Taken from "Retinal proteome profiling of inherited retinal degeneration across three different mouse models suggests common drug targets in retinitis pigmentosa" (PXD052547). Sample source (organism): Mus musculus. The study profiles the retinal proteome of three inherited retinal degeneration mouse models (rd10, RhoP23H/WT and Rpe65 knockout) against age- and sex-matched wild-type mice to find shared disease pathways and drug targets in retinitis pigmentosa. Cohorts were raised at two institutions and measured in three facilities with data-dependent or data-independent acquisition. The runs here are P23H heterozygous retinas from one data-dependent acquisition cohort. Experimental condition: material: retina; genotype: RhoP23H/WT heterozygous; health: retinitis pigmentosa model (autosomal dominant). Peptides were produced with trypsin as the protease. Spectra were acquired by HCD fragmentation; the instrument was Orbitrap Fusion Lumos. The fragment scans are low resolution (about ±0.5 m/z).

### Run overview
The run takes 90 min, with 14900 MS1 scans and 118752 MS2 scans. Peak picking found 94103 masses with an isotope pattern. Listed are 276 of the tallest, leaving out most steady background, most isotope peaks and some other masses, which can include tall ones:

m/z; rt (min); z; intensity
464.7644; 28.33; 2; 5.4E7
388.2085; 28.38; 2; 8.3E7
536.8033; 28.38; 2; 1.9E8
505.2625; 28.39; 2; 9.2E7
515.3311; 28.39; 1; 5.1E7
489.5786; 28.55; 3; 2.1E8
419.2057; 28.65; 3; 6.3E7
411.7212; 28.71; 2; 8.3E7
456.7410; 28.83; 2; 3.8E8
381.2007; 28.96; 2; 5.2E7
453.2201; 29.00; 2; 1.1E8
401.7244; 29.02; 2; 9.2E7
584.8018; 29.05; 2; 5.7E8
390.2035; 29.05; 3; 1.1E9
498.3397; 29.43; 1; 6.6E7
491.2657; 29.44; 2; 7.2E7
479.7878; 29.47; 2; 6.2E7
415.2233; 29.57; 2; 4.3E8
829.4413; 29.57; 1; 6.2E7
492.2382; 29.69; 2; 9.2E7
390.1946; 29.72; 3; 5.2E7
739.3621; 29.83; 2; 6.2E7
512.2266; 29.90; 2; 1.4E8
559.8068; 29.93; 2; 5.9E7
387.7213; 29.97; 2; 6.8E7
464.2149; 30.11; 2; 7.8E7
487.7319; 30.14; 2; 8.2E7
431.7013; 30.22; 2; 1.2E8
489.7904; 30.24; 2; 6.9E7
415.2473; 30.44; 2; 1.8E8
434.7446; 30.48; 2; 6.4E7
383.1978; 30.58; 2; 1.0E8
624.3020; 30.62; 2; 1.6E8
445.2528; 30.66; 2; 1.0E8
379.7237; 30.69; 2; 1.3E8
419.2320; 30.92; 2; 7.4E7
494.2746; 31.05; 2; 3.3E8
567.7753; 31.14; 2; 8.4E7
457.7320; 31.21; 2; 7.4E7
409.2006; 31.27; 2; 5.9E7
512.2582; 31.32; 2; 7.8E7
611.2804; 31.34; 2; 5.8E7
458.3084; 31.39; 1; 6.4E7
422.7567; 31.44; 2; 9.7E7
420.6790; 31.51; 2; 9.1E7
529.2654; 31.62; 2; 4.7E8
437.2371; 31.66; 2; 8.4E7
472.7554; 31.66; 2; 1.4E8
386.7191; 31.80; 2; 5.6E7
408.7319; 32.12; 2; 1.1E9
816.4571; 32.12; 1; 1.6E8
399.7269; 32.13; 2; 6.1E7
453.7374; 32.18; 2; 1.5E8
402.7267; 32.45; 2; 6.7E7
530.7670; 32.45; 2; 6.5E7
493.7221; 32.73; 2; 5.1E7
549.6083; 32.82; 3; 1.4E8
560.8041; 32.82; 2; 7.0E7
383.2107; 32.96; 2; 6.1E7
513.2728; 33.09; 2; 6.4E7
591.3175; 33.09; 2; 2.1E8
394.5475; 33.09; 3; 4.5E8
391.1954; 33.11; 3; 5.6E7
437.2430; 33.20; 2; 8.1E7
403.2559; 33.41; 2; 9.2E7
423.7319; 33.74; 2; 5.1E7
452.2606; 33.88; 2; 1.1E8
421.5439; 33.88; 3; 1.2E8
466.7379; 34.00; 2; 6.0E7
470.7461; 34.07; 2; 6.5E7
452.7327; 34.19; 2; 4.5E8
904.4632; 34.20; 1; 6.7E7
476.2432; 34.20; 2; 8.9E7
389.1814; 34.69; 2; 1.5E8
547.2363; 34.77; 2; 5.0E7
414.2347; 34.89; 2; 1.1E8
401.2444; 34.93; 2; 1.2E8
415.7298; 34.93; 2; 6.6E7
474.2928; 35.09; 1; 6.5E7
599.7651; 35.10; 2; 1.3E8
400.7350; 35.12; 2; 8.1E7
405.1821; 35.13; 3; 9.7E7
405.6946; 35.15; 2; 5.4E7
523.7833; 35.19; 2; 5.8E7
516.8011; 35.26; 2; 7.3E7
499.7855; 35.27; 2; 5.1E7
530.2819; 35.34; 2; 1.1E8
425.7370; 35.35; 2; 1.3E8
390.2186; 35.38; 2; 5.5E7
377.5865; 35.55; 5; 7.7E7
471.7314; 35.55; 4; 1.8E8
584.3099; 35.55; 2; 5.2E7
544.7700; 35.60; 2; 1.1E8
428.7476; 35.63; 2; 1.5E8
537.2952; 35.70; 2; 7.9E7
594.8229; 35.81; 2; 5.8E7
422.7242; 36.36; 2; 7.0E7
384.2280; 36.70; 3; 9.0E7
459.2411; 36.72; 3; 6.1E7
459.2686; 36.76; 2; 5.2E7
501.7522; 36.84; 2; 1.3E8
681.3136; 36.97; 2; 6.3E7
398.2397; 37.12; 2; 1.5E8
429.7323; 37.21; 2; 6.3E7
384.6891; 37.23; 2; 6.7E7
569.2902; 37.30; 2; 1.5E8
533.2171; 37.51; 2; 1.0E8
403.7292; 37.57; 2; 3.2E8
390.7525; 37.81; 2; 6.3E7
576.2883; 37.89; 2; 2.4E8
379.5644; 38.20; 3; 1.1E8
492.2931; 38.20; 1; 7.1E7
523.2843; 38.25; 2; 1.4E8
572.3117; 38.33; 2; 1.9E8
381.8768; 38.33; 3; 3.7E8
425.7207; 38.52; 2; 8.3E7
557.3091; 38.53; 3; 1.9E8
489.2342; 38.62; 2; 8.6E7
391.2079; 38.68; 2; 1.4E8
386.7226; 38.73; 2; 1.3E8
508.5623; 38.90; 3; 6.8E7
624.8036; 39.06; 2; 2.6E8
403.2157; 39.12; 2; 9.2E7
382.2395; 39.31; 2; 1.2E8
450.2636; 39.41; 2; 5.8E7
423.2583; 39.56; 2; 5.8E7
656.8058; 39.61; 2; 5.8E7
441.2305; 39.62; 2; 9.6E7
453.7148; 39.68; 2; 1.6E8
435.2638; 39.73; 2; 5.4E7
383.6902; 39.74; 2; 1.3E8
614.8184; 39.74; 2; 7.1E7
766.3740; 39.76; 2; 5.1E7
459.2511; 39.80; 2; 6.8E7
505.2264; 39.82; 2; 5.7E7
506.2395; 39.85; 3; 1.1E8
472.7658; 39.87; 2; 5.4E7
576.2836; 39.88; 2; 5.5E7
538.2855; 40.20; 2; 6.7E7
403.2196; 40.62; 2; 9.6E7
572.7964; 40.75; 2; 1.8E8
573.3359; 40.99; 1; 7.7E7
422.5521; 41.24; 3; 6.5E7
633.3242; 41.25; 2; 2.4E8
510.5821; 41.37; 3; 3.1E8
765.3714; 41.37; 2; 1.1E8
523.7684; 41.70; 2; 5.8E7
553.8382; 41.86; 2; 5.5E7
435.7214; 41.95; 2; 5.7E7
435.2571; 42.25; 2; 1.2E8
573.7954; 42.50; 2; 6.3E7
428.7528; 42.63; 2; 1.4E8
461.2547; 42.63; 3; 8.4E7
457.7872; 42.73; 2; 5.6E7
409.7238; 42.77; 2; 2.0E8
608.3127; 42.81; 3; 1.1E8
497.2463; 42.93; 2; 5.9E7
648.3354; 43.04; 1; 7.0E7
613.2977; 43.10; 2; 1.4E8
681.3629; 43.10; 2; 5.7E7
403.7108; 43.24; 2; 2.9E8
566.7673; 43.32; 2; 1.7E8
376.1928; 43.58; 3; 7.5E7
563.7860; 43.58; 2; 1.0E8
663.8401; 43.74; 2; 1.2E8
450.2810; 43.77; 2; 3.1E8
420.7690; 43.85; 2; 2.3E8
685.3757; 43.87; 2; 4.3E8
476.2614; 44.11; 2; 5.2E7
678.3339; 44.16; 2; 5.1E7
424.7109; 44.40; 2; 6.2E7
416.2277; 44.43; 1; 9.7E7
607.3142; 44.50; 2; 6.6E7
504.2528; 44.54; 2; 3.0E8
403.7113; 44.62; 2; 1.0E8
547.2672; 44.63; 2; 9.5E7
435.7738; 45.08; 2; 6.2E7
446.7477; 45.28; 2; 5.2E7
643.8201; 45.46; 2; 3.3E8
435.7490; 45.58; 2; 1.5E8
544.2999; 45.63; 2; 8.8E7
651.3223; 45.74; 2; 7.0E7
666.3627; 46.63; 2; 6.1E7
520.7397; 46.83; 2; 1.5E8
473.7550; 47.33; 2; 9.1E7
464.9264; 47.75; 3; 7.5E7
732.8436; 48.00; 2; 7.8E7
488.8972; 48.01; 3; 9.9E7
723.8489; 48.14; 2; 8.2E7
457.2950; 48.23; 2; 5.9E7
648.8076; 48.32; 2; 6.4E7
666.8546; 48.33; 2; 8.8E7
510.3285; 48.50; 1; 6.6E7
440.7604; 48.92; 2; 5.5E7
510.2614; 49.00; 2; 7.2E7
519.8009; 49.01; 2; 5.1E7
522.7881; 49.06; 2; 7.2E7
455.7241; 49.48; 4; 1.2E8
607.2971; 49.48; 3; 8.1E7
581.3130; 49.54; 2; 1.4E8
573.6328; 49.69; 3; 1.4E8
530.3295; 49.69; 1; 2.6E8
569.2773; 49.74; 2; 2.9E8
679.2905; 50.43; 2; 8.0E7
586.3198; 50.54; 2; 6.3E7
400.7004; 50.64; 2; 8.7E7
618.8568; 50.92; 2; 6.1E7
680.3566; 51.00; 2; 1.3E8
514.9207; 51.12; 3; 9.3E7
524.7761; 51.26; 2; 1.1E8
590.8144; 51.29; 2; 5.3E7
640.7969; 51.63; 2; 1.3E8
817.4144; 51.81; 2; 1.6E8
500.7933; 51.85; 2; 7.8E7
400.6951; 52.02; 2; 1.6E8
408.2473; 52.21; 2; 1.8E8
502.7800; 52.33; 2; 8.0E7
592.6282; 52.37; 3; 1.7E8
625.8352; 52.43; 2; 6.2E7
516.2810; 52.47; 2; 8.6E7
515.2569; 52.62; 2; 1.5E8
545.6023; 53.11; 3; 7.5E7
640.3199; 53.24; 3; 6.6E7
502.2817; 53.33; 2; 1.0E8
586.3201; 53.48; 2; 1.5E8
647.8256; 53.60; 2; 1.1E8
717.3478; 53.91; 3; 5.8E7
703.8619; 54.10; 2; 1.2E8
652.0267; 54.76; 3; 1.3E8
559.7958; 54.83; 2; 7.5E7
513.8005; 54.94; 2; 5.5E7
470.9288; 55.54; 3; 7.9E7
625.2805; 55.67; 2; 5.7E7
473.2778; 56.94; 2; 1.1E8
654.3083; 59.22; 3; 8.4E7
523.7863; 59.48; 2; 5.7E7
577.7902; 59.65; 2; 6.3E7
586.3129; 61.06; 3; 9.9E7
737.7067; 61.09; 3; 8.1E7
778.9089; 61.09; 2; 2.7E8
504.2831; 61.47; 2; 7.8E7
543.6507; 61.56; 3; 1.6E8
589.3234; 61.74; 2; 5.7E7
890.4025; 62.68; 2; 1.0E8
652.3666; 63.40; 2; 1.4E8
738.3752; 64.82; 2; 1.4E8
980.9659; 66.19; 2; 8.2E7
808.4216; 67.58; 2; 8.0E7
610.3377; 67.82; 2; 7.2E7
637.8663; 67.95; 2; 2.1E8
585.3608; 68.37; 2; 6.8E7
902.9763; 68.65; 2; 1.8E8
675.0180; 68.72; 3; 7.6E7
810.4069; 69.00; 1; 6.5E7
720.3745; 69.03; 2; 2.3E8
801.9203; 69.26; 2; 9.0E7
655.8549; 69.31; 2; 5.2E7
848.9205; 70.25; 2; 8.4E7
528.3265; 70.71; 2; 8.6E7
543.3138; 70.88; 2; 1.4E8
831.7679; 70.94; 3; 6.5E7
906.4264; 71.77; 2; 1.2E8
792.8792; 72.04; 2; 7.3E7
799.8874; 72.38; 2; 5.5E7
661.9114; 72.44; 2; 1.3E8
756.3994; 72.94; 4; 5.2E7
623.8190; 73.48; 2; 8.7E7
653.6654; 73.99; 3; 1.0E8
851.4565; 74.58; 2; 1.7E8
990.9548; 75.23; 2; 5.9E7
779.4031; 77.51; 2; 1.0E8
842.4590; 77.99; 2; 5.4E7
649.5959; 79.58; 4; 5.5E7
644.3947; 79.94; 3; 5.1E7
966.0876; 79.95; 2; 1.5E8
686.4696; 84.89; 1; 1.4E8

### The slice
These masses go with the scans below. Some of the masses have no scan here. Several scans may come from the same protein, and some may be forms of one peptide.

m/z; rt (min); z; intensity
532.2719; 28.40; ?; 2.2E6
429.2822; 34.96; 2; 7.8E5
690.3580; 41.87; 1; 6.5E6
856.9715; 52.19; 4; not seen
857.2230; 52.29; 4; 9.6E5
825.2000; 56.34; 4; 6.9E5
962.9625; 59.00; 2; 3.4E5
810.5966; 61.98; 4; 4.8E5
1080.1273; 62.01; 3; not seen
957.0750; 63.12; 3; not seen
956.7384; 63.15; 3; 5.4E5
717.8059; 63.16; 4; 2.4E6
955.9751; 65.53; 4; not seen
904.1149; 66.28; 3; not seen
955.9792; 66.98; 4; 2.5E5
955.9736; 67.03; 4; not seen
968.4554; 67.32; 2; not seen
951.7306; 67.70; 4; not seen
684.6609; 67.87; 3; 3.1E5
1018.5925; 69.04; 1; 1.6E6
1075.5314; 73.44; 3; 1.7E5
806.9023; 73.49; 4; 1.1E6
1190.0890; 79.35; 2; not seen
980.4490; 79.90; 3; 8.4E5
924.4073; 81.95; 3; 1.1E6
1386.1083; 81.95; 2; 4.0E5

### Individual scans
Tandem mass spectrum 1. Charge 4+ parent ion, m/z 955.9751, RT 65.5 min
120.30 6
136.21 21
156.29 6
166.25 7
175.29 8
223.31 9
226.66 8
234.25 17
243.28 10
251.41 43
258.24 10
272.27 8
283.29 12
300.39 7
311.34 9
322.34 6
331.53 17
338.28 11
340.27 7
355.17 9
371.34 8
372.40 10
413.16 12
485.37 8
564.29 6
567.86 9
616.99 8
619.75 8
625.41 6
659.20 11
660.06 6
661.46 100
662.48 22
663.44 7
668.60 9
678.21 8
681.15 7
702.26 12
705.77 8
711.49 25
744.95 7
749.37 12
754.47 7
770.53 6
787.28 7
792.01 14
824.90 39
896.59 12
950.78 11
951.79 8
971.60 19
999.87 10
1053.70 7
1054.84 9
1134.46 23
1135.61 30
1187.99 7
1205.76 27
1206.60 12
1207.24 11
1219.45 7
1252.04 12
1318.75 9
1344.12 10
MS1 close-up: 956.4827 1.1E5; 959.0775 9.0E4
Candidate sequences:
  LHSMKEGIHAQQKEPM(+15.99)IGVN(+0.98)QELAYFYPELFR - 35%
  LHSMKEGIHAQQKEPM(+15.99)IGVNQ(+0.98)ELAYFYPELFR - 25%
  LHSMKEGIHAQQ(+0.98)KEPM(+15.99)IGVNQELAYFYPELFR - 15%
  LHSMKEGIHAQ(+0.98)QKEPM(+15.99)IGVNQELAYFYPELFR - 10%
Assigned peaks, taking the likeliest candidate: 661.46 = y5+ | 251.41 = b2+ | 1205.76 = y9+ | 662.48 = y5+ isotope | 136.21 = Y immonium | 971.60 = y7+ | 331.53 = y5++ | 1252.04 = b22++ | 1206.60 = y9+ isotope | 896.59 = b8+ | 659.20 = b17+++ | 338.28 = b3+ | 1344.12 = b24++ | 223.31 = a2+ | 567.86 = y8++ | 1318.75 = y10+ | 175.29 = y1+ | 616.99 = b11++ | 678.21 = b18+++ | 1187.99 = b21++ | 681.15 = b12++ | 744.95 = b13++ | 564.29 = y4+ | 120.30 = F immonium | 322.34 = y2+

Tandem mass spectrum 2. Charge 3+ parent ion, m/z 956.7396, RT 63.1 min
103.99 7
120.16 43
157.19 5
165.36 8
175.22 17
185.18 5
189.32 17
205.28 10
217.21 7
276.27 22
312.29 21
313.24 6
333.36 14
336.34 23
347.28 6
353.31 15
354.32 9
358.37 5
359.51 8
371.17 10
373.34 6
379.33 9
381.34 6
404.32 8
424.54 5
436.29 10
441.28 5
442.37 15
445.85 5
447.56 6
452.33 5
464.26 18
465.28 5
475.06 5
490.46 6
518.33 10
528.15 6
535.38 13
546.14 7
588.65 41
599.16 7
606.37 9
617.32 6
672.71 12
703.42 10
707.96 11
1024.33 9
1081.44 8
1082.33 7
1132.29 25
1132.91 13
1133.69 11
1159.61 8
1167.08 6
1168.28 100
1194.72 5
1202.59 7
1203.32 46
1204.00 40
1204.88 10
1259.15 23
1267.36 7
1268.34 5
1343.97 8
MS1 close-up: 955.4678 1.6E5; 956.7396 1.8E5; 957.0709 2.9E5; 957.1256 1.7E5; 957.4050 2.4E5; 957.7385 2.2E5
Candidate sequences:
  MGFQAATDEEAVGFAHC(+57.02)DDLDFEHR - 99%
Assigned peaks: 1203.32 = y21++ | 120.16 = F immonium | 588.65 = y4+ | 1132.29 = y19++ or b21-H2O++ | 336.34 = b3+ | 312.29 = y2+ | 464.26 = b4+ | 175.22 = y1+ | 189.32 = b2+ | 535.38 = b5+ | 672.71 = y10++ | 707.96 = y11++ | 703.42 = y5+ | 436.29 = a4+ | 518.33 = b5-NH3+ | 606.37 = b6+ | 1024.33 = y17++ | 1081.44 = y18++ | 1267.36 = y22++ | 465.28 = b4+ isotope | 441.28 = y3+

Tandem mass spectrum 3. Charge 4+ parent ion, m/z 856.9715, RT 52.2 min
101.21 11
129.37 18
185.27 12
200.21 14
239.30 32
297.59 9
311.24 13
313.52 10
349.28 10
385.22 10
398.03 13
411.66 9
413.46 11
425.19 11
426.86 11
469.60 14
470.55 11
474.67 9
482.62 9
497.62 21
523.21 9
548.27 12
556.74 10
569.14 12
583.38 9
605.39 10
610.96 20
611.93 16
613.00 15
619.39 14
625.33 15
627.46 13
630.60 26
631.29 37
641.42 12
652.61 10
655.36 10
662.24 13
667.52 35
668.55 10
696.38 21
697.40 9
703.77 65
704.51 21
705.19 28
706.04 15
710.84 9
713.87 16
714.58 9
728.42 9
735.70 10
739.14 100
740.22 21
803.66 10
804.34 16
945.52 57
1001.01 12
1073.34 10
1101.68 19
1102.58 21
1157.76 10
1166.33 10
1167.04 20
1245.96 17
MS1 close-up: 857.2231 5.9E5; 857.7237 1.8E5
Candidate sequences:
  KILAAQAQLSAQGGAQPSVEAPAPPRPTATQLTR - 90%
Assigned peaks: 739.14 = y14++ | 703.77 = y13++ | 705.19 = b15++ | 630.60 = y18+++ | 696.38 = b7+ | 1101.68 = y22++ | 625.33 = b6+ | 619.39 = y11++ | 548.27 = b11++ | 101.21 = a1+ | 803.66 = y15++ | 1073.34 = y21++ | 697.40 = b7+ isotope

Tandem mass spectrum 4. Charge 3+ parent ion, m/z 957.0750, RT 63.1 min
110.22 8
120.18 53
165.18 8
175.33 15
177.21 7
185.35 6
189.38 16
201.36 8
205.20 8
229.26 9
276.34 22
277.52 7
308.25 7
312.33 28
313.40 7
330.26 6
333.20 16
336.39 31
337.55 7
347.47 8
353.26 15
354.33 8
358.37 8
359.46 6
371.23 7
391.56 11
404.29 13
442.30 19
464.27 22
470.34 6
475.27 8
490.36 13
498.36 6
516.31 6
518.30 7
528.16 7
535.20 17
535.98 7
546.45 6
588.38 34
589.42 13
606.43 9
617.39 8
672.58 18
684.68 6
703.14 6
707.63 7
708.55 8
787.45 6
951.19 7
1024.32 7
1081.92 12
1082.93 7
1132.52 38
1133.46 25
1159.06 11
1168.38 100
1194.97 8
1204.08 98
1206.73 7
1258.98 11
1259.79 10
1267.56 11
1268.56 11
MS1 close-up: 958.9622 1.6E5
Candidate sequences:
  MGFQAATDEEAVGFAHC(+57.02)DDLDFEHR with an M+1 precursor - 40%
  MGFQAATDEEAVGFAHC(+57.02)DDLDFEHR(+0.98) - 5%
Assigned peaks, taking the likeliest candidate: 120.18 = F immonium | 588.38 = y4+ | 336.39 = b3+ | 312.33 = y2+ | 464.27 = b4+ | 672.58 = y10++ | 535.20 = b5+ | 189.38 = b2+ | 175.33 = y1+ | 1081.92 = y18++ | 606.43 = b6+ | 110.22 = H immonium | 1206.73 = y9+ | 707.63 = b7+ | 308.25 = a3+ | 518.30 = b5-NH3+ | 1024.32 = y17++

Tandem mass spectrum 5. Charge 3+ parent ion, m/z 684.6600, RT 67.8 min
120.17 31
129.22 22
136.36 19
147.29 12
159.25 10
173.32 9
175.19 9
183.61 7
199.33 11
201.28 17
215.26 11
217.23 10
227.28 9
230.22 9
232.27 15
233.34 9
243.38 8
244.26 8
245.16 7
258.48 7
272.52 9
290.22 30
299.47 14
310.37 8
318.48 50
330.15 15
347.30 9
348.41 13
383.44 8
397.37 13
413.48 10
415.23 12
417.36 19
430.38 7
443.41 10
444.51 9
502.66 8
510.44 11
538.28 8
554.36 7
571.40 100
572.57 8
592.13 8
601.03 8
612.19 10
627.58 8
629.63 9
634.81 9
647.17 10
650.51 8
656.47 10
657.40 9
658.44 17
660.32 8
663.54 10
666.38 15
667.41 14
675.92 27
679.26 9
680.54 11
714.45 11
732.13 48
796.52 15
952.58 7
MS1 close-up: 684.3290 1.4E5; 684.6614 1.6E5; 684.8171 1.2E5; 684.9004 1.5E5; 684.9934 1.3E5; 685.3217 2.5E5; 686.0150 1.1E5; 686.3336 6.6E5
Candidate sequences:
  EAFLEFDKDQDGFISYK - 99%
Assigned peaks: 732.13 = y12++ | 120.17 = F immonium | 129.22 = y1-H2O+ | 136.36 = Y immonium | 201.28 = b2+ | 658.44 = y11++ | 796.52 = y13++ | 348.41 = b3+ | 397.37 = y3+ | 147.29 = y1+ | 714.45 = y6+ | 510.44 = y4+ | 199.33 = y3++ | 443.41 = b4-H2O+ | 173.32 = a2+ | 310.37 = y2+ | 601.03 = y10++ | 592.13 = y10-H2O++

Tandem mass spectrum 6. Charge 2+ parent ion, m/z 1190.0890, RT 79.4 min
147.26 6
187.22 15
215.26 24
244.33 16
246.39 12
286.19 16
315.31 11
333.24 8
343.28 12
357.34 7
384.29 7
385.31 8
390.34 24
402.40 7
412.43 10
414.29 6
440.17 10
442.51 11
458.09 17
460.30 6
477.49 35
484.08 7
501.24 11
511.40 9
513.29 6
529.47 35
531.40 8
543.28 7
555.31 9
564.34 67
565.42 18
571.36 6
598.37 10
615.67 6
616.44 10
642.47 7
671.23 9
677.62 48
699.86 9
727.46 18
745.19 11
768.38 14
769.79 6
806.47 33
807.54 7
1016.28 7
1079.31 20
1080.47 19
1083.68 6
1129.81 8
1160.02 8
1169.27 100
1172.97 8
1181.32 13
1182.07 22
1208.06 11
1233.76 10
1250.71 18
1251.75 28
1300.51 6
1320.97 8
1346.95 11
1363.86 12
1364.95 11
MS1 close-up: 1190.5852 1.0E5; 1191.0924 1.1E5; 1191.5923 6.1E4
Candidate sequences:
  DVAGDASESALLK(+43.01)C(+57.02)IELSSGSVK - 90%
Assigned peaks: 564.34 = y6+ | 677.62 = y7+ | 477.49 = y5+ | 529.47 = b6+ | 806.47 = y8+ | 215.26 = b2+ | 390.34 = y4+ | 565.42 = y6+ isotope | 1250.71 = y11+ | 727.46 = b8-H2O+ | 458.09 = b5+ | 286.19 = b3+ | 187.22 = a2+ | 1181.32 = precursor-H2O++ | 246.39 = y2+ | 1363.86 = y12+ | 343.28 = b4+ | 1364.95 = y12+ isotope | 315.31 = a4+ or y3-H2O+ | 745.19 = b8+ | 501.24 = a6+ | 598.37 = b7-H2O+ | 1233.76 = y11-NH3+ | 440.17 = b5-H2O+ | 616.44 = b7+ | 511.40 = b6-H2O+ | 333.24 = y3+ | 1129.81 = b12+ | 807.54 = y8+ isotope | 147.26 = y1+ | 1300.51 = b13+ | 460.30 = y5-NH3+

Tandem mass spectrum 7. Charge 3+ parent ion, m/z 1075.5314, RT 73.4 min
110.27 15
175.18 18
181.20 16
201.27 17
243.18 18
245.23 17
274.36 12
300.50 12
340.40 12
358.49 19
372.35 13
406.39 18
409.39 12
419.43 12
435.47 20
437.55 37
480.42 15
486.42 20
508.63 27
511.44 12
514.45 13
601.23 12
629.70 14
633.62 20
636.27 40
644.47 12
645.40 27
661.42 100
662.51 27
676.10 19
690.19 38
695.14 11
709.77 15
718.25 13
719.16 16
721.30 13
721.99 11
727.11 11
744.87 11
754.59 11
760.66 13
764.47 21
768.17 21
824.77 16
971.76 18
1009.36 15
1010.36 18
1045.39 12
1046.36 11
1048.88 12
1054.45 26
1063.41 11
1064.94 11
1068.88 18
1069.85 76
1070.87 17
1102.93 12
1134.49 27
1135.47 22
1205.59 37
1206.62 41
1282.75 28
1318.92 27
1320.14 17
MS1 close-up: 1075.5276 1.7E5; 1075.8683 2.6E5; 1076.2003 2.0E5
Candidate sequences:
  EGIHAQQKEPM(+15.99)IGVN(+0.98)QELAYFYPELFR - 40%
  EGIHAQQKEPM(+15.99)IGVNQ(+0.98)ELAYFYPELFR - 25%
  EGIHAQQKEPM(+15.99)IGVNQELAYFYPELFR with an M+1 precursor - 25%
Assigned peaks, taking the likeliest candidate: 661.42 = y5+ | 1069.85 = precursor-H2O+++ | 636.27 = b6+ | 690.19 = b12++ | 437.55 = b4+ | 1205.59 = y9+ | 1282.75 = b22++ | 1134.49 = y8+ | 1318.92 = y10+ | 662.51 = y5+ isotope | 1054.45 = y17++ | 1135.47 = y8+ isotope | 768.17 = b14++ | 764.47 = b7+ | 435.47 = y3+ | 486.42 = y7++ | 633.62 = b11++ | 175.18 = y1+ | 971.76 = y7+ or y16-H2O++ | 110.27 = H immonium | 644.47 = y5-NH3+ | 1102.93 = y18++ | 511.44 = b9++

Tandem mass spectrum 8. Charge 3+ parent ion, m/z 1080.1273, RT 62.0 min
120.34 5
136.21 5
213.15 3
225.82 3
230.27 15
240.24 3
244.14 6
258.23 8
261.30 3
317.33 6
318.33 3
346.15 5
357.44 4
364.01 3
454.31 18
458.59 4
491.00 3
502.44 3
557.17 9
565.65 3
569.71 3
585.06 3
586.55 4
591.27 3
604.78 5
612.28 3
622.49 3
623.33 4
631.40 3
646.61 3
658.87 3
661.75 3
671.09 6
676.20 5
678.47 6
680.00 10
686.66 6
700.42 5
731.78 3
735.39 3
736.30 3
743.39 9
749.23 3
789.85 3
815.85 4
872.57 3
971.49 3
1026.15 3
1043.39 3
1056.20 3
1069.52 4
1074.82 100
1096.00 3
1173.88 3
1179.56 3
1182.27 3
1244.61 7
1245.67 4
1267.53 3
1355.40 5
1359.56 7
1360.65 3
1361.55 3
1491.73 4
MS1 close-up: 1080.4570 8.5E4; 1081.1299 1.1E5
Candidate sequences:
  QEFDTMEDHAGDYTLLQDQEGDMDHGLK - 90%
Assigned peaks: 454.31 = y4+ | 230.27 = a2+ | 680.00 = b12-H2O++ | 743.39 = y13++ | 258.23 = b2+ | 1359.56 = b12-NH3+ | 317.33 = y3+ | 700.42 = y6+ | 136.21 = Y immonium | 872.57 = y8+ | 240.24 = b2-H2O+ | 1360.65 = b12-NH3+ isotope | 1179.56 = y21++ | 735.39 = b6-NH3+ | 631.40 = b11++

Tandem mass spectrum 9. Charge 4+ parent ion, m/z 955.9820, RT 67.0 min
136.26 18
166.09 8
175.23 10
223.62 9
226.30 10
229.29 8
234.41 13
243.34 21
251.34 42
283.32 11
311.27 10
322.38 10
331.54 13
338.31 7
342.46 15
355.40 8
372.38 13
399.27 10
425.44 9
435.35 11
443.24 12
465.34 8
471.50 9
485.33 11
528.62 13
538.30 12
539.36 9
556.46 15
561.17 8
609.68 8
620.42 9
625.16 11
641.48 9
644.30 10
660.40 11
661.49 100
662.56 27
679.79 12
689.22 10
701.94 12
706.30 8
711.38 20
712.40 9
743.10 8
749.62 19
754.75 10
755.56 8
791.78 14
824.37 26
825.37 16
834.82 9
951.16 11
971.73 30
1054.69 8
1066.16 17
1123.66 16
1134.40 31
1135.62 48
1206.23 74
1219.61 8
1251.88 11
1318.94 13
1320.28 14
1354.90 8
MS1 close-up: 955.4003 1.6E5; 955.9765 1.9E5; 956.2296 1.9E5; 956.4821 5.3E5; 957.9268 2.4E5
Candidate sequences:
  LHSM(+15.99)KEGIHAQQKEPMIGVNQELAYFYPELFR with an M+1 precursor - 65%
  LHSM(+15.99)KEGIHAQQKEPMIGVN(+0.98)QELAYFYPELFR - 15%
  LHSMKEGIHAQQKEPM(+15.99)IGVNQELAYFYPELFR with an M+1 precursor - 10%
  LHSM(+15.99)KEGIHAQ(+0.98)QKEPMIGVNQELAYFYPELFR - 5%
Assigned peaks, taking the likeliest candidate: 661.49 = y5+ | 251.34 = b2+ | 1134.40 = y8+ | 971.73 = y7+ | 662.56 = y5+ isotope | 824.37 = y6+ | 243.34 = b4++ | 711.38 = b19+++ | 136.26 = Y immonium | 1066.16 = b19++ | 825.37 = y6+ isotope | 331.54 = y5++ | 1318.94 = y10+ | 485.33 = b4+ | 435.35 = y3+ | 625.16 = b11++ | 1251.88 = b22++ | 689.22 = b12++ | 175.23 = y1+ | 322.38 = y2+ | 561.17 = b10++ | 338.31 = b3+

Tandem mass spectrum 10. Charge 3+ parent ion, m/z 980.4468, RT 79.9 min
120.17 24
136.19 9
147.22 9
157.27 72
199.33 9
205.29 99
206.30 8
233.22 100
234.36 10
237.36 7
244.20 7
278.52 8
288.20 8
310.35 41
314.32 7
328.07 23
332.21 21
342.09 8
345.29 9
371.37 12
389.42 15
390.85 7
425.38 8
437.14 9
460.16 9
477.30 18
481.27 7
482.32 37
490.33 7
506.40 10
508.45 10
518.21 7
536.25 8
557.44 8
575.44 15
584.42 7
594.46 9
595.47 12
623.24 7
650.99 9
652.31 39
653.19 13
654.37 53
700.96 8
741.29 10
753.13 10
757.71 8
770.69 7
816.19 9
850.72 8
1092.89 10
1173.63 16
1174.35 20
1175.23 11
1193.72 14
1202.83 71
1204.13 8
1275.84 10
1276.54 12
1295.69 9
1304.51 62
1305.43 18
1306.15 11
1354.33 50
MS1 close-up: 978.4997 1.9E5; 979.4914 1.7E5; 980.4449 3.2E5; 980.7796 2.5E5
Candidate sequences:
  TMVGFGPEDDHFVAELTYNYGIGDYK with an M+1 precursor - 65%
Assigned peaks: 233.22 = b2+ | 205.29 = a2+ | 1304.51 = y23++ | 310.35 = y2+ | 652.31 = y6+ | 482.32 = y4+ | 120.17 = F immonium | 332.21 = b3+ | 1173.63 = y20++ | 389.42 = b4+ | 575.44 = b6-H2O+ | 1193.72 = y10+ | 653.19 = y6+ isotope | 371.37 = b4-H2O+ | 595.47 = y5+ | 1306.15 = b24-H2O++ | 1275.84 = y22++ | 508.45 = a5+ | 147.22 = y1+ | 136.19 = Y immonium | 536.25 = b5+ | 425.38 = y3+ | 518.21 = b5-H2O+ | 314.32 = b3-H2O+

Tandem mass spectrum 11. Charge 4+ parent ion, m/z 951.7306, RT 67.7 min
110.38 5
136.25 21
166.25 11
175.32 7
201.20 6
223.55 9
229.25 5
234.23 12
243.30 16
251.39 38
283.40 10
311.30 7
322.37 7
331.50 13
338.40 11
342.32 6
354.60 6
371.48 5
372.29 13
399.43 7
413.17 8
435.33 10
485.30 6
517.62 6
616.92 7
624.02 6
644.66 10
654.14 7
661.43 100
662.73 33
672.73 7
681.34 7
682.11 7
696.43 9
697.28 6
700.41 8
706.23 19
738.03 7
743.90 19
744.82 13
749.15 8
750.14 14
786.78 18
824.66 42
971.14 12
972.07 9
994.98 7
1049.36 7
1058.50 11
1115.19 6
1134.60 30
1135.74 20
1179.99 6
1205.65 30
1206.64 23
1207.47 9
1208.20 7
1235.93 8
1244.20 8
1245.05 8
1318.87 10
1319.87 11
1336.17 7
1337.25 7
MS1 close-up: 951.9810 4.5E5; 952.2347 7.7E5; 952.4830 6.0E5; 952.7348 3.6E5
Candidate sequences:
  LHSMKEGIHAQQKEPMIGVNQELAYFYPELFR - 99%
Assigned peaks: 661.43 = y5+ | 824.66 = y6+ | 251.39 = b2+ | 1134.60 = y8+ | 1205.65 = y9+ | 1206.64 = y9+ isotope | 136.25 = Y immonium | 1135.74 = y8+ isotope | 743.90 = b20+++ | 786.78 = b21+++ | 331.50 = y5++ | 971.14 = b17-H2O++ or y16-H2O++ | 1058.50 = b19++ | 338.40 = b3+ | 1318.87 = y10+ | 435.33 = y3+ | 413.17 = y6++ | 175.32 = y1+ | 616.92 = b11++ | 322.37 = y2+ | 1115.19 = b20++ | 517.62 = b9++ | 110.38 = H immonium

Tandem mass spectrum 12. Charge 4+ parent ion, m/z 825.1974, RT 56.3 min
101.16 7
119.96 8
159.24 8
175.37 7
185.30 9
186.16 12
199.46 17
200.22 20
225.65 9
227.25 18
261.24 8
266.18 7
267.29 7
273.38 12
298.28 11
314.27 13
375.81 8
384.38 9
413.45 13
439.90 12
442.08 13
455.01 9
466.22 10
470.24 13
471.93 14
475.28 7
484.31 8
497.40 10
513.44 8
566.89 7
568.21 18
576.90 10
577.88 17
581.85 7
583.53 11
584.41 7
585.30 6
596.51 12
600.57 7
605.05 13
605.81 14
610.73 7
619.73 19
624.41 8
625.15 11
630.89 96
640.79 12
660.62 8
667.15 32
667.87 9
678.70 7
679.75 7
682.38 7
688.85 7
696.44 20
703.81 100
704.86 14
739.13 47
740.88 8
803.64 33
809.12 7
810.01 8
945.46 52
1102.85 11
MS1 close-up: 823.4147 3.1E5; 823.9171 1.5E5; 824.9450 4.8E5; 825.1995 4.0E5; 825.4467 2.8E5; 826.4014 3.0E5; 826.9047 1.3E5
Candidate sequences:
  ILAAQAQLSAQGGAQPSVEAPAPPRPTATQLTR with an M+1 precursor - 50%
  ILAAQAQLSAQGGAQPSVEAPAPPRPTATQ(+0.98)LTR - 20%
Assigned peaks, taking the likeliest candidate: 703.81 = y13++ | 945.46 = y18++ | 739.13 = y14++ | 803.64 = y15++ | 696.44 = b7+ | 619.73 = y11++ | 227.25 = b2+ | 568.21 = b6+ | 298.28 = b3+ | 497.40 = b5+ | 175.37 = y1+

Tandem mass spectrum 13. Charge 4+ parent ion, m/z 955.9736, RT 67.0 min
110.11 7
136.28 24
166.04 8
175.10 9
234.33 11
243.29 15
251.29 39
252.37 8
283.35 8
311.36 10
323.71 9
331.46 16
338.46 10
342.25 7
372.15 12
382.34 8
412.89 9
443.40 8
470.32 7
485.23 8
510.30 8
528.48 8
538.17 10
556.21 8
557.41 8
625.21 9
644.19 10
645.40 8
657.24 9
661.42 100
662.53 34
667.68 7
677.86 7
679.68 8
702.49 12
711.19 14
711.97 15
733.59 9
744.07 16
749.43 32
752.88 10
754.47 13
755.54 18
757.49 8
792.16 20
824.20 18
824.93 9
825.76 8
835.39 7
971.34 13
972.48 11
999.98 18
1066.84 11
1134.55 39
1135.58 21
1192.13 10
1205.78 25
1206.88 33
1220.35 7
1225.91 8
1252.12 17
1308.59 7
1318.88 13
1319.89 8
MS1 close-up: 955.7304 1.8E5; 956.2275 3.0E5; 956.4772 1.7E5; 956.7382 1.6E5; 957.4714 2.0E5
Candidate sequences:
  LHSM(+15.99)KEGIHAQQKEPMIGVN(+0.98)QELAYFYPELFR - 30%
  LHSM(+15.99)KEGIHAQ(+0.98)QKEPMIGVNQELAYFYPELFR - 25%
  LHSM(+15.99)KEGIHAQQKEPMIGVNQ(+0.98)ELAYFYPELFR - 15%
  LHSM(+15.99)KEGIHAQQ(+0.98)KEPMIGVNQELAYFYPELFR - 10%
Assigned peaks, taking the likeliest candidate: 661.42 = y5+ | 251.29 = b2+ | 1134.55 = y8+ | 662.53 = y5+ isotope | 749.43 = b20+++ | 1205.78 = y9+ | 136.28 = Y immonium | 1135.58 = y8+ isotope | 792.16 = b21+++ | 999.98 = b26+++ | 1252.12 = b22++ | 331.46 = y5++ | 243.29 = b4++ | 711.19 = b19+++ | 1318.88 = y10+ | 971.34 = y7+ or y16-H2O++ | 752.88 = b13++ | 412.89 = y6++ | 175.10 = y1+ | 625.21 = b11++ | 1319.89 = y10+ isotope | 485.23 = b4+ | 1308.59 = b23++ | 110.11 = H immonium | 835.39 = b22+++

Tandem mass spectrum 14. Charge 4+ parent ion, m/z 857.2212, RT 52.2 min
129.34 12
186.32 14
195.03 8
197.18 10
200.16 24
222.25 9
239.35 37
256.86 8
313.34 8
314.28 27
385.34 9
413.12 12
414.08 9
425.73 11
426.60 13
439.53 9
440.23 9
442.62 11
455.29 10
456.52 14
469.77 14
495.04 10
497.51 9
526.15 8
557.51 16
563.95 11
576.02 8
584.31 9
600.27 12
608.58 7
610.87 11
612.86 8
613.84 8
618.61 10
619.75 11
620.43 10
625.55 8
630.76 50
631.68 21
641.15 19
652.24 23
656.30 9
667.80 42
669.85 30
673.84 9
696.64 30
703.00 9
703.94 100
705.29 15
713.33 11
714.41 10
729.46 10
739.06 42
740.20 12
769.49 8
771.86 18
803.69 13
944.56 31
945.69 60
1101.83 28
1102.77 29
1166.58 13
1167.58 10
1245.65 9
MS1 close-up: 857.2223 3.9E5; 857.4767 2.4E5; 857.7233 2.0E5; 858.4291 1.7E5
Against scan 3, the neutral mass is about 1.00 Da heavier. Shared peaks include scan 3's b6+, b15++, y14++, y15++, y18+++ and y22++.
Candidate sequences:
  KILAAQAQ(+0.98)LSAQGGAQPSVEAPAPPRPTATQLTR - 55%
  KILAAQAQLSAQ(+0.98)GGAQPSVEAPAPPRPTATQLTR - 20%
Assigned peaks, taking the likeliest candidate: 630.76 = y18+++ | 739.06 = y14++ | 696.64 = b7+ or y20+++ | 669.85 = b14++ | 1101.83 = y22++ | 705.29 = b15++ | 469.77 = b9++ | 803.69 = y15++ | 600.27 = y5-H2O+ | 497.51 = b5+ | 625.55 = b6+ | 313.34 = b6++ | 195.03 = y3++ | 612.86 = b12++ | 769.49 = b16++ | 608.58 = b6-NH3+

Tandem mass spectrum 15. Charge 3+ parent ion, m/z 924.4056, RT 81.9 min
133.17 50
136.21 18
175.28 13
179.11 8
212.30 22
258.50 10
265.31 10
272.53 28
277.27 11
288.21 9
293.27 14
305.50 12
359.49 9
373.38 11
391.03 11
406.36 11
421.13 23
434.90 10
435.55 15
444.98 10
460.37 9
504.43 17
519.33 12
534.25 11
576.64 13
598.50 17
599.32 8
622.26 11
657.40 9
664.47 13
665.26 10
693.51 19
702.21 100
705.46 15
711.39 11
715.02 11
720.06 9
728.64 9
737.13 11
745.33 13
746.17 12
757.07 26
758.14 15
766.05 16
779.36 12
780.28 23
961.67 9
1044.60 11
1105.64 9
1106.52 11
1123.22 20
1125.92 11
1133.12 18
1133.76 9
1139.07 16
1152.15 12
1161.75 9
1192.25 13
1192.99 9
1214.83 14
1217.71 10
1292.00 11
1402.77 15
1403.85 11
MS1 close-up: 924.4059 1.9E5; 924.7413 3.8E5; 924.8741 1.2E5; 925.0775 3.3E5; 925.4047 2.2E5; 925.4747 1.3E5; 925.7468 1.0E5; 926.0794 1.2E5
Candidate sequences:
  VDSGC(+57.02)WMLYEQPNFTGC(+57.02)QYFLR - 90%
Assigned peaks: 702.21 = y11++ | 136.21 = Y immonium | 598.50 = y4+ | 766.05 = y12++ | 435.55 = y3+ | 1402.77 = y11+ | 705.46 = b6+ | 175.28 = y1+ | 519.33 = b5+ | 1044.60 = y8+ | 1403.85 = y11+ isotope | 288.21 = y2+ | 599.32 = y4+ isotope

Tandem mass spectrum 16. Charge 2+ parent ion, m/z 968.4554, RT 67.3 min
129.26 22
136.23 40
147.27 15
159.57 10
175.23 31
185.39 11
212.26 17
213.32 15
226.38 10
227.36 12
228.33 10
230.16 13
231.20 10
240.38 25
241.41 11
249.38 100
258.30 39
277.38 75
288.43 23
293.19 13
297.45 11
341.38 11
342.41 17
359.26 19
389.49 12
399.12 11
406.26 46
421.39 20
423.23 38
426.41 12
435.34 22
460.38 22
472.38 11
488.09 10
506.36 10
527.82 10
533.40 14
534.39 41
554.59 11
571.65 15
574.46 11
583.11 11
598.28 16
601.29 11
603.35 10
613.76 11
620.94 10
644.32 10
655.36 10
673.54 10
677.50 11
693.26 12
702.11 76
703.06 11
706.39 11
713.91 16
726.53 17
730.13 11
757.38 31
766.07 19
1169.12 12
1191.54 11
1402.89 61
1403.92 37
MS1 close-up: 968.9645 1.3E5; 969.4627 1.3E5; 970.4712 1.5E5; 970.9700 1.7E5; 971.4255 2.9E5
Compared with scan 15, the neutral mass is about 835.30 Da lighter. The peaks in common include scan 15's y1+, y2+, y3+, y4+, y11+, y11++ and y12++.
Candidate sequences:
  LYEQPNFTGC(+57.02)QYFLR - 99%
Assigned peaks: 249.38 = a2+ | 702.11 = y11++ | 277.38 = b2+ | 1402.89 = y11+ | 406.26 = b3+ | 534.39 = b4+ | 136.23 = Y immonium | 1403.92 = y11+ isotope | 175.23 = y1+ | 288.43 = y2+ | 435.34 = y3+ | 766.07 = y12++ | 726.53 = y5+ | 598.28 = y4+ | 472.38 = y7++ | 1191.54 = y9+ | 506.36 = a4+ | 603.35 = a5+

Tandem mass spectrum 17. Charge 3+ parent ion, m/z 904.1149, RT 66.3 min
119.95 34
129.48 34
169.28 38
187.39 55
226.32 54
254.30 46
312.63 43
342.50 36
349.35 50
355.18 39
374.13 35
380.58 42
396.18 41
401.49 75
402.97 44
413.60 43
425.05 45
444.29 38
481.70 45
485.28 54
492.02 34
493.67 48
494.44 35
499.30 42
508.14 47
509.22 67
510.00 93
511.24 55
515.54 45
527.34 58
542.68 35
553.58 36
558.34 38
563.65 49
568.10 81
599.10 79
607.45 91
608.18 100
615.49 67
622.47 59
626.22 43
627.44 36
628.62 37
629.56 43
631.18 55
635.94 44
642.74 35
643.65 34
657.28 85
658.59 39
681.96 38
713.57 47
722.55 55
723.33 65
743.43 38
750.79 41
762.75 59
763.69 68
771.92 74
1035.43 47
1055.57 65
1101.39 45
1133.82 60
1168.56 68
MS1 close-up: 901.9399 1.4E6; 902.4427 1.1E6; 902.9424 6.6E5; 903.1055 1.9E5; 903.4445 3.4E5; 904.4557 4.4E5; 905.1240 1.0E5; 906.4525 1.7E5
Candidate sequences:
  KNC(+57.02)LVK(+43.01)NLEAVETLGSTSTIC(+57.02)SDK - 25%
Assigned peaks: 607.45 = b10++ | 771.92 = b13++ | 1168.56 = y11+ | 509.22 = y4+ | 615.49 = b5+ | 723.33 = y6+ | 1055.57 = y10+ | 622.47 = y5+ | 349.35 = y3+

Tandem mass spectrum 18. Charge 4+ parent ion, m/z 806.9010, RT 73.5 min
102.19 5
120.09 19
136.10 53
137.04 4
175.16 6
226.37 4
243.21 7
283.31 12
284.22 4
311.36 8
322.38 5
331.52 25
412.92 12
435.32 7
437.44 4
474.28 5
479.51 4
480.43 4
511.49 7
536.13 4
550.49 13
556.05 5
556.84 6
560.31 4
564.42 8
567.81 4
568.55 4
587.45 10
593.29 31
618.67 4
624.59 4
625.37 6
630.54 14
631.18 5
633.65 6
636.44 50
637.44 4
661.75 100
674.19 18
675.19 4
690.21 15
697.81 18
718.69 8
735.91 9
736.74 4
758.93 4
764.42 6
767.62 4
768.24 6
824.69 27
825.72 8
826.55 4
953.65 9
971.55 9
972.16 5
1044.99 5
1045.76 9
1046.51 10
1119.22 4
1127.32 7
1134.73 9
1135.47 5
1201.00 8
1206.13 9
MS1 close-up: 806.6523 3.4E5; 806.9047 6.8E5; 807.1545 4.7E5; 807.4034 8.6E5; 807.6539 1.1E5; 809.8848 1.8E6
Candidate sequences:
  EGIHAQ(+0.98)QKEPM(+15.99)IGVNQELAYFYPELFR - 40%
  EGIHAQQ(+0.98)KEPM(+15.99)IGVNQELAYFYPELFR - 25%
  EGIHAQQKEPM(+15.99)IGVNQELAYFYPELFR with an M+1 precursor - 10%
  EGIHAQQKEPM(+15.99)IGVN(+0.98)QELAYFYPELFR - 5%
Assigned peaks, taking the likeliest candidate: 661.75 = y5+ | 136.10 = Y immonium | 636.44 = b17+++ | 824.69 = y6+ | 331.52 = y5++ | 120.09 = F immonium | 697.81 = b19+++ | 674.19 = b18+++ | 412.92 = y6++ | 1046.51 = b19++ | 1134.73 = y8+ | 953.65 = y7-H2O+ | 971.55 = y7+ | 564.42 = y4+ | 435.32 = y3+ | 175.16 = y1+ | 102.19 = a1+ | 322.38 = y2+ | 437.44 = b4+

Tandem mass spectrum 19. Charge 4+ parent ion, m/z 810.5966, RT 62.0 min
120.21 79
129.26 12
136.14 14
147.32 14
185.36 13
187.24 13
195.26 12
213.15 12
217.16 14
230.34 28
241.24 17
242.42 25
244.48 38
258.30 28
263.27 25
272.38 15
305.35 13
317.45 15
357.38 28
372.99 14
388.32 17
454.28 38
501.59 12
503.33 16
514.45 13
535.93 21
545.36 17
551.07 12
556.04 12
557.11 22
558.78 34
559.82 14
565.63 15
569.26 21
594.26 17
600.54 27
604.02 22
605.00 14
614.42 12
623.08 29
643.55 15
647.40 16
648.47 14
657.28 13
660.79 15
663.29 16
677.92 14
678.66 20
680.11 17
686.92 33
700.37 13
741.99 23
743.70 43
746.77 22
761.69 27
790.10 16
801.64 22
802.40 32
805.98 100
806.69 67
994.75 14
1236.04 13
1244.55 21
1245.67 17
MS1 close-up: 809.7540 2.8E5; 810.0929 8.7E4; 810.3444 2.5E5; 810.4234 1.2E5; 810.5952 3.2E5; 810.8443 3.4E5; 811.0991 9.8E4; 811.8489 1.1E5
Candidate sequences:
  QEFDTMEDHAGDYTLLQDQEGDMDHGLK with an M+1 precursor - 80%
Assigned peaks: 805.98 = precursor-H2O++++ | 120.21 = F immonium | 743.70 = y13++ | 454.28 = y4+ | 686.92 = y12++ | 258.30 = b2+ | 569.26 = y5+ | 1244.55 = y11+ | 1245.67 = y11+ isotope | 317.45 = y3+ | 136.14 = Y immonium | 994.75 = y26+++ | 147.32 = y1+ | 700.37 = y6+

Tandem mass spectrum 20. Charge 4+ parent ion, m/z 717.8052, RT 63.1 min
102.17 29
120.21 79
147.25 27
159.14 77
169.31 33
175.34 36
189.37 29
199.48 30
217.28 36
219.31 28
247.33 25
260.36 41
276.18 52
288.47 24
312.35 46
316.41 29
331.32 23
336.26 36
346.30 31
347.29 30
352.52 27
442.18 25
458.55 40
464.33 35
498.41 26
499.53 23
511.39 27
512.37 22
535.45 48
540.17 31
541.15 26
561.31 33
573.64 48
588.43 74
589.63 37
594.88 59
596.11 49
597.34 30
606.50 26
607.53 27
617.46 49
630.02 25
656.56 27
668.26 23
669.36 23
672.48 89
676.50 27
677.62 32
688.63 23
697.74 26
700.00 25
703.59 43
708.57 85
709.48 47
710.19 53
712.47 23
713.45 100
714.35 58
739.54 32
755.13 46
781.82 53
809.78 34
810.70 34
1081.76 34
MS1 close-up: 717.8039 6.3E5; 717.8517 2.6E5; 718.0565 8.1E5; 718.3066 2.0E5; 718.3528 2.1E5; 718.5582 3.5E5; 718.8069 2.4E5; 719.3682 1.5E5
Same neutral mass as scan 2, at another charge and at about the same time. The peaks in common include scan 2's b5+, b6+, y1+, y2+, y4+, y5+, y10++ and y18++.
Candidate sequences:
  MGFQAATDEEAVGFAHC(+57.02)DDLDFEHR - 99%
Assigned peaks: 713.45 = precursor-H2O++++ | 672.48 = y10++ | 120.21 = F immonium | 588.43 = y4+ | 781.82 = y12++ | 535.45 = b5+ | 573.64 = y14+++ | 312.35 = y2+ | 703.59 = y5+ | 175.34 = y1+ | 336.26 = b3+ | 464.33 = b4+ | 1081.76 = y18++ | 189.37 = b2+ | 352.52 = y5++ | 606.50 = b6+

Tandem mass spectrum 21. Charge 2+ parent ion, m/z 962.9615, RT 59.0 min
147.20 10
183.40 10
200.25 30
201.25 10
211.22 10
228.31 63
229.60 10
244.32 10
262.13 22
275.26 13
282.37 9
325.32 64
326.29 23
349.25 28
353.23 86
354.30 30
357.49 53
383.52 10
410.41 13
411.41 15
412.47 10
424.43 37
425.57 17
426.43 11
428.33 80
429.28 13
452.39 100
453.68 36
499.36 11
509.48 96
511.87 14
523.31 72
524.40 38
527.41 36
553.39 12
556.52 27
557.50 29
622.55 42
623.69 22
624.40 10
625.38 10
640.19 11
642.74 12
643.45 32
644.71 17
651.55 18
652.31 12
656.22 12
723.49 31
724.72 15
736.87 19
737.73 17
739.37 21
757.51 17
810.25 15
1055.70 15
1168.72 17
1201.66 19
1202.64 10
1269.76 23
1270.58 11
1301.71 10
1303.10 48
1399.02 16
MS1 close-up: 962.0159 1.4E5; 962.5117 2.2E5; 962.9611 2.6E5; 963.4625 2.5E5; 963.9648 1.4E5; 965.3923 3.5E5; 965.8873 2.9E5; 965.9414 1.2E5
Candidate sequences:
  NLEAVETLGSTSTIC(+57.02)SDK - 99%
Assigned peaks: 509.48 = y4+ | 428.33 = b4+ | 228.31 = b2+ | 357.49 = b3+ | 622.55 = y5+ | 527.41 = b5+ | 723.49 = y6+ | 200.25 = a2+ | 349.25 = y3+ | 1269.76 = y12+ | 262.13 = y2+ | 623.69 = y5+ isotope | 739.37 = b7-H2O+ | 1168.72 = y11+ | 757.51 = b7+ | 1399.02 = y13+ or b14-H2O+ | 1055.70 = y10+ | 411.41 = b4-NH3+ | 410.41 = b4-H2O+ | 429.28 = b4+ isotope | 656.22 = b6+ | 1270.58 = y12+ isotope | 499.36 = a5+ | 147.20 = y1+ | 211.22 = b2-NH3+ | 244.32 = y2-H2O+

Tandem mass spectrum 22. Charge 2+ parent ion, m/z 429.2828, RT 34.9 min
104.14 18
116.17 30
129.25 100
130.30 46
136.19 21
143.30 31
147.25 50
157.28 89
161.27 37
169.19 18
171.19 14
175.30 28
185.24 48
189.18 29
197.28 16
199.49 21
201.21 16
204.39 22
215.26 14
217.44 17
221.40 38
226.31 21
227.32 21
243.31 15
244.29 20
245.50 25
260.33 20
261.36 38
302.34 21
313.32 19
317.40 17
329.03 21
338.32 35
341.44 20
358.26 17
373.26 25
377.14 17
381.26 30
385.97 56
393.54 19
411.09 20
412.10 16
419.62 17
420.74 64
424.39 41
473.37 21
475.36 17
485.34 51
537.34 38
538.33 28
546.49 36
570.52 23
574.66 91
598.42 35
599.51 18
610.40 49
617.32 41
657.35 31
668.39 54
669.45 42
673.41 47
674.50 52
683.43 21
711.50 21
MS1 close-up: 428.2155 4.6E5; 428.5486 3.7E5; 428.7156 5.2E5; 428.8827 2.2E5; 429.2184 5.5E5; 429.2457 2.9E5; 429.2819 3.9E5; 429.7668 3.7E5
Candidate sequences:
  RLQSIIK - 60%
Assigned peaks: 129.25 = a1+ | 420.74 = precursor-H2O++ | 485.34 = b4+ | 147.25 = y1+ | 598.42 = b5+ | 381.26 = b3-NH3+ | 373.26 = y3+ | 711.50 = b6+ | 260.33 = y2+ | 599.51 = b5+ isotope | 243.31 = y2-NH3+ or b4++

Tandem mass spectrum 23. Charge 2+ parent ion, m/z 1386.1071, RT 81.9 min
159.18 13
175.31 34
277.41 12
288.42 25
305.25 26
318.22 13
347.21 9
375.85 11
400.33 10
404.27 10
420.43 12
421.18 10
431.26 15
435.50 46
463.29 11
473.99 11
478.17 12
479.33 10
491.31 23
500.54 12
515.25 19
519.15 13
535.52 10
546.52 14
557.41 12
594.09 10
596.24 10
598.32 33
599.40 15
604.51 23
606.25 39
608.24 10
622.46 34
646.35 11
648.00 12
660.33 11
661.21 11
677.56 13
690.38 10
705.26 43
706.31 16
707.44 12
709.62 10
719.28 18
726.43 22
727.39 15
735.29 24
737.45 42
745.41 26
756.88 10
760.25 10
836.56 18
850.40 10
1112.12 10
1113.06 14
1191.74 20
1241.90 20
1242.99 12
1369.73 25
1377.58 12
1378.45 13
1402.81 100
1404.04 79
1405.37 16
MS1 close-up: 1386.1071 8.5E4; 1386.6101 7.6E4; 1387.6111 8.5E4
Same neutral mass as scan 15, at another charge and at about the same time. Shared peaks include scan 15's b5+, b6+, y1+, y2+, y3+, y4+ and y11+.
Candidate sequences:
  VDSGC(+57.02)WMLYEQPNFTGC(+57.02)QYFLR - 99%
Assigned peaks: 1402.81 = y11+ | 435.50 = y3+ | 705.26 = b6+ | 175.31 = y1+ | 598.32 = y4+ | 288.42 = y2+ | 1369.73 = b11+ | 491.31 = a5+ | 726.43 = y5+ | 1241.90 = b10+ | 1191.74 = y9+ | 836.56 = b7+ | 706.31 = b6+ isotope | 599.40 = y4+ isotope | 519.15 = b5+ | 159.18 = W immonium | 677.56 = a6+ | 1377.58 = precursor-H2O++ | 1242.99 = b10+ isotope | 709.62 = y5-NH3+

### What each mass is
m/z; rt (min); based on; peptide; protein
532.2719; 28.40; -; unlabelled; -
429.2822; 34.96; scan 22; RLQSIIK (uncertain); -
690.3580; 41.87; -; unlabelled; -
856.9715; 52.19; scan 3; KILAAQAQLSAQGGAQPSVEAPAPPRPTATQLTR; Slc25a22
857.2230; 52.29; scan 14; KILAAQAQ(+0.98)LSAQGGAQPSVEAPAPPRPTATQLTR (uncertain); Slc25a22, if the peptide is right
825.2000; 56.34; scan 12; ILAAQAQLSAQGGAQPSVEAPAPPRPTATQLTR with an M+1 precursor (uncertain); Slc25a22, if the peptide is right
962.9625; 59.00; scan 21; NLEAVETLGSTSTIC(+57.02)SDK; Atp1a3 (or a close relative)
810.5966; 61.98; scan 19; QEFDTMEDHAGDYTLLQDQEGDMDHGLK with an M+1 precursor (uncertain); Mapt, if the peptide is right
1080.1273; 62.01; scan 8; QEFDTMEDHAGDYTLLQDQEGDMDHGLK; Mapt
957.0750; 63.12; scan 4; MGFQAATDEEAVGFAHC(+57.02)DDLDFEHR with an M+1 precursor (only a guess); Slc32a1, if the peptide is right
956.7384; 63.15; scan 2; MGFQAATDEEAVGFAHC(+57.02)DDLDFEHR; Slc32a1
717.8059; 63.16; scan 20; MGFQAATDEEAVGFAHC(+57.02)DDLDFEHR; Slc32a1
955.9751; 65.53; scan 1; LHSMKEGIHAQQKEPM(+15.99)IGVN(+0.98)QELAYFYPELFR (site uncertain); CSN1S1 of Bos taurus, a contaminant
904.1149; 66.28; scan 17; KNC(+57.02)LVK(+43.01)NLEAVETLGSTSTIC(+57.02)SDK (only a guess); Atp1a3 (or a close relative), if the peptide is right
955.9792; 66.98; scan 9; LHSM(+15.99)KEGIHAQQKEPMIGVNQELAYFYPELFR with an M+1 precursor (modification uncertain); CSN1S1 of Bos taurus, a contaminant
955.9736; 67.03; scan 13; LHSM(+15.99)KEGIHAQQKEPMIGVN(+0.98)QELAYFYPELFR (site uncertain); CSN1S1 of Bos taurus, a contaminant
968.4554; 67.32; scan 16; LYEQPNFTGC(+57.02)QYFLR; Crygd
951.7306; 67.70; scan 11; LHSMKEGIHAQQKEPMIGVNQELAYFYPELFR; CSN1S1 of Bos taurus, a contaminant
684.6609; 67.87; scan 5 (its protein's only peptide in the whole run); EAFLEFDKDQDGFISYK; Cabp5 (rests on one peptide)
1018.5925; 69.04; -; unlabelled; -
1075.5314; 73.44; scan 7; EGIHAQQKEPM(+15.99)IGVN(+0.98)QELAYFYPELFR (modification uncertain); CSN1S1 of Bos taurus, a contaminant
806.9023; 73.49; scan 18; EGIHAQ(+0.98)QKEPM(+15.99)IGVNQELAYFYPELFR (modification uncertain); CSN1S1 of Bos taurus, a contaminant
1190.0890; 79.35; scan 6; DVAGDASESALLK(+43.01)C(+57.02)IELSSGSVK; Atp1a3
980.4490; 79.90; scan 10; TMVGFGPEDDHFVAELTYNYGIGDYK with an M+1 precursor (uncertain); Glod4, if the peptide is right
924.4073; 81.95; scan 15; VDSGC(+57.02)WMLYEQPNFTGC(+57.02)QYFLR; Crygd
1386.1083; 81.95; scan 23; VDSGC(+57.02)WMLYEQPNFTGC(+57.02)QYFLR; Crygd

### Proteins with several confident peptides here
- Scans 1, 7, 9, 11, 13 and 18: 2 peptides of Alpha-S1-casein (CSN1S1, P02662, Bos taurus), a common contaminant. These scans cover residues 135-166 of its 214 residues.
- Scans 6 and 21: 2 peptides of Sodium/potassium-transporting ATPase subunit alpha-3 (Atp1a3, Q6PIC6). These scans cover residues 350-367 and 436-458 of its 1013 residues. 1 of the peptides could also come from a close relative. Scan 17 may belong here too.
- Scans 15, 16 and 23: 2 peptides of Gamma-crystallin D (Crygd, P04342). These scans cover residues 38-59 of its 174 residues.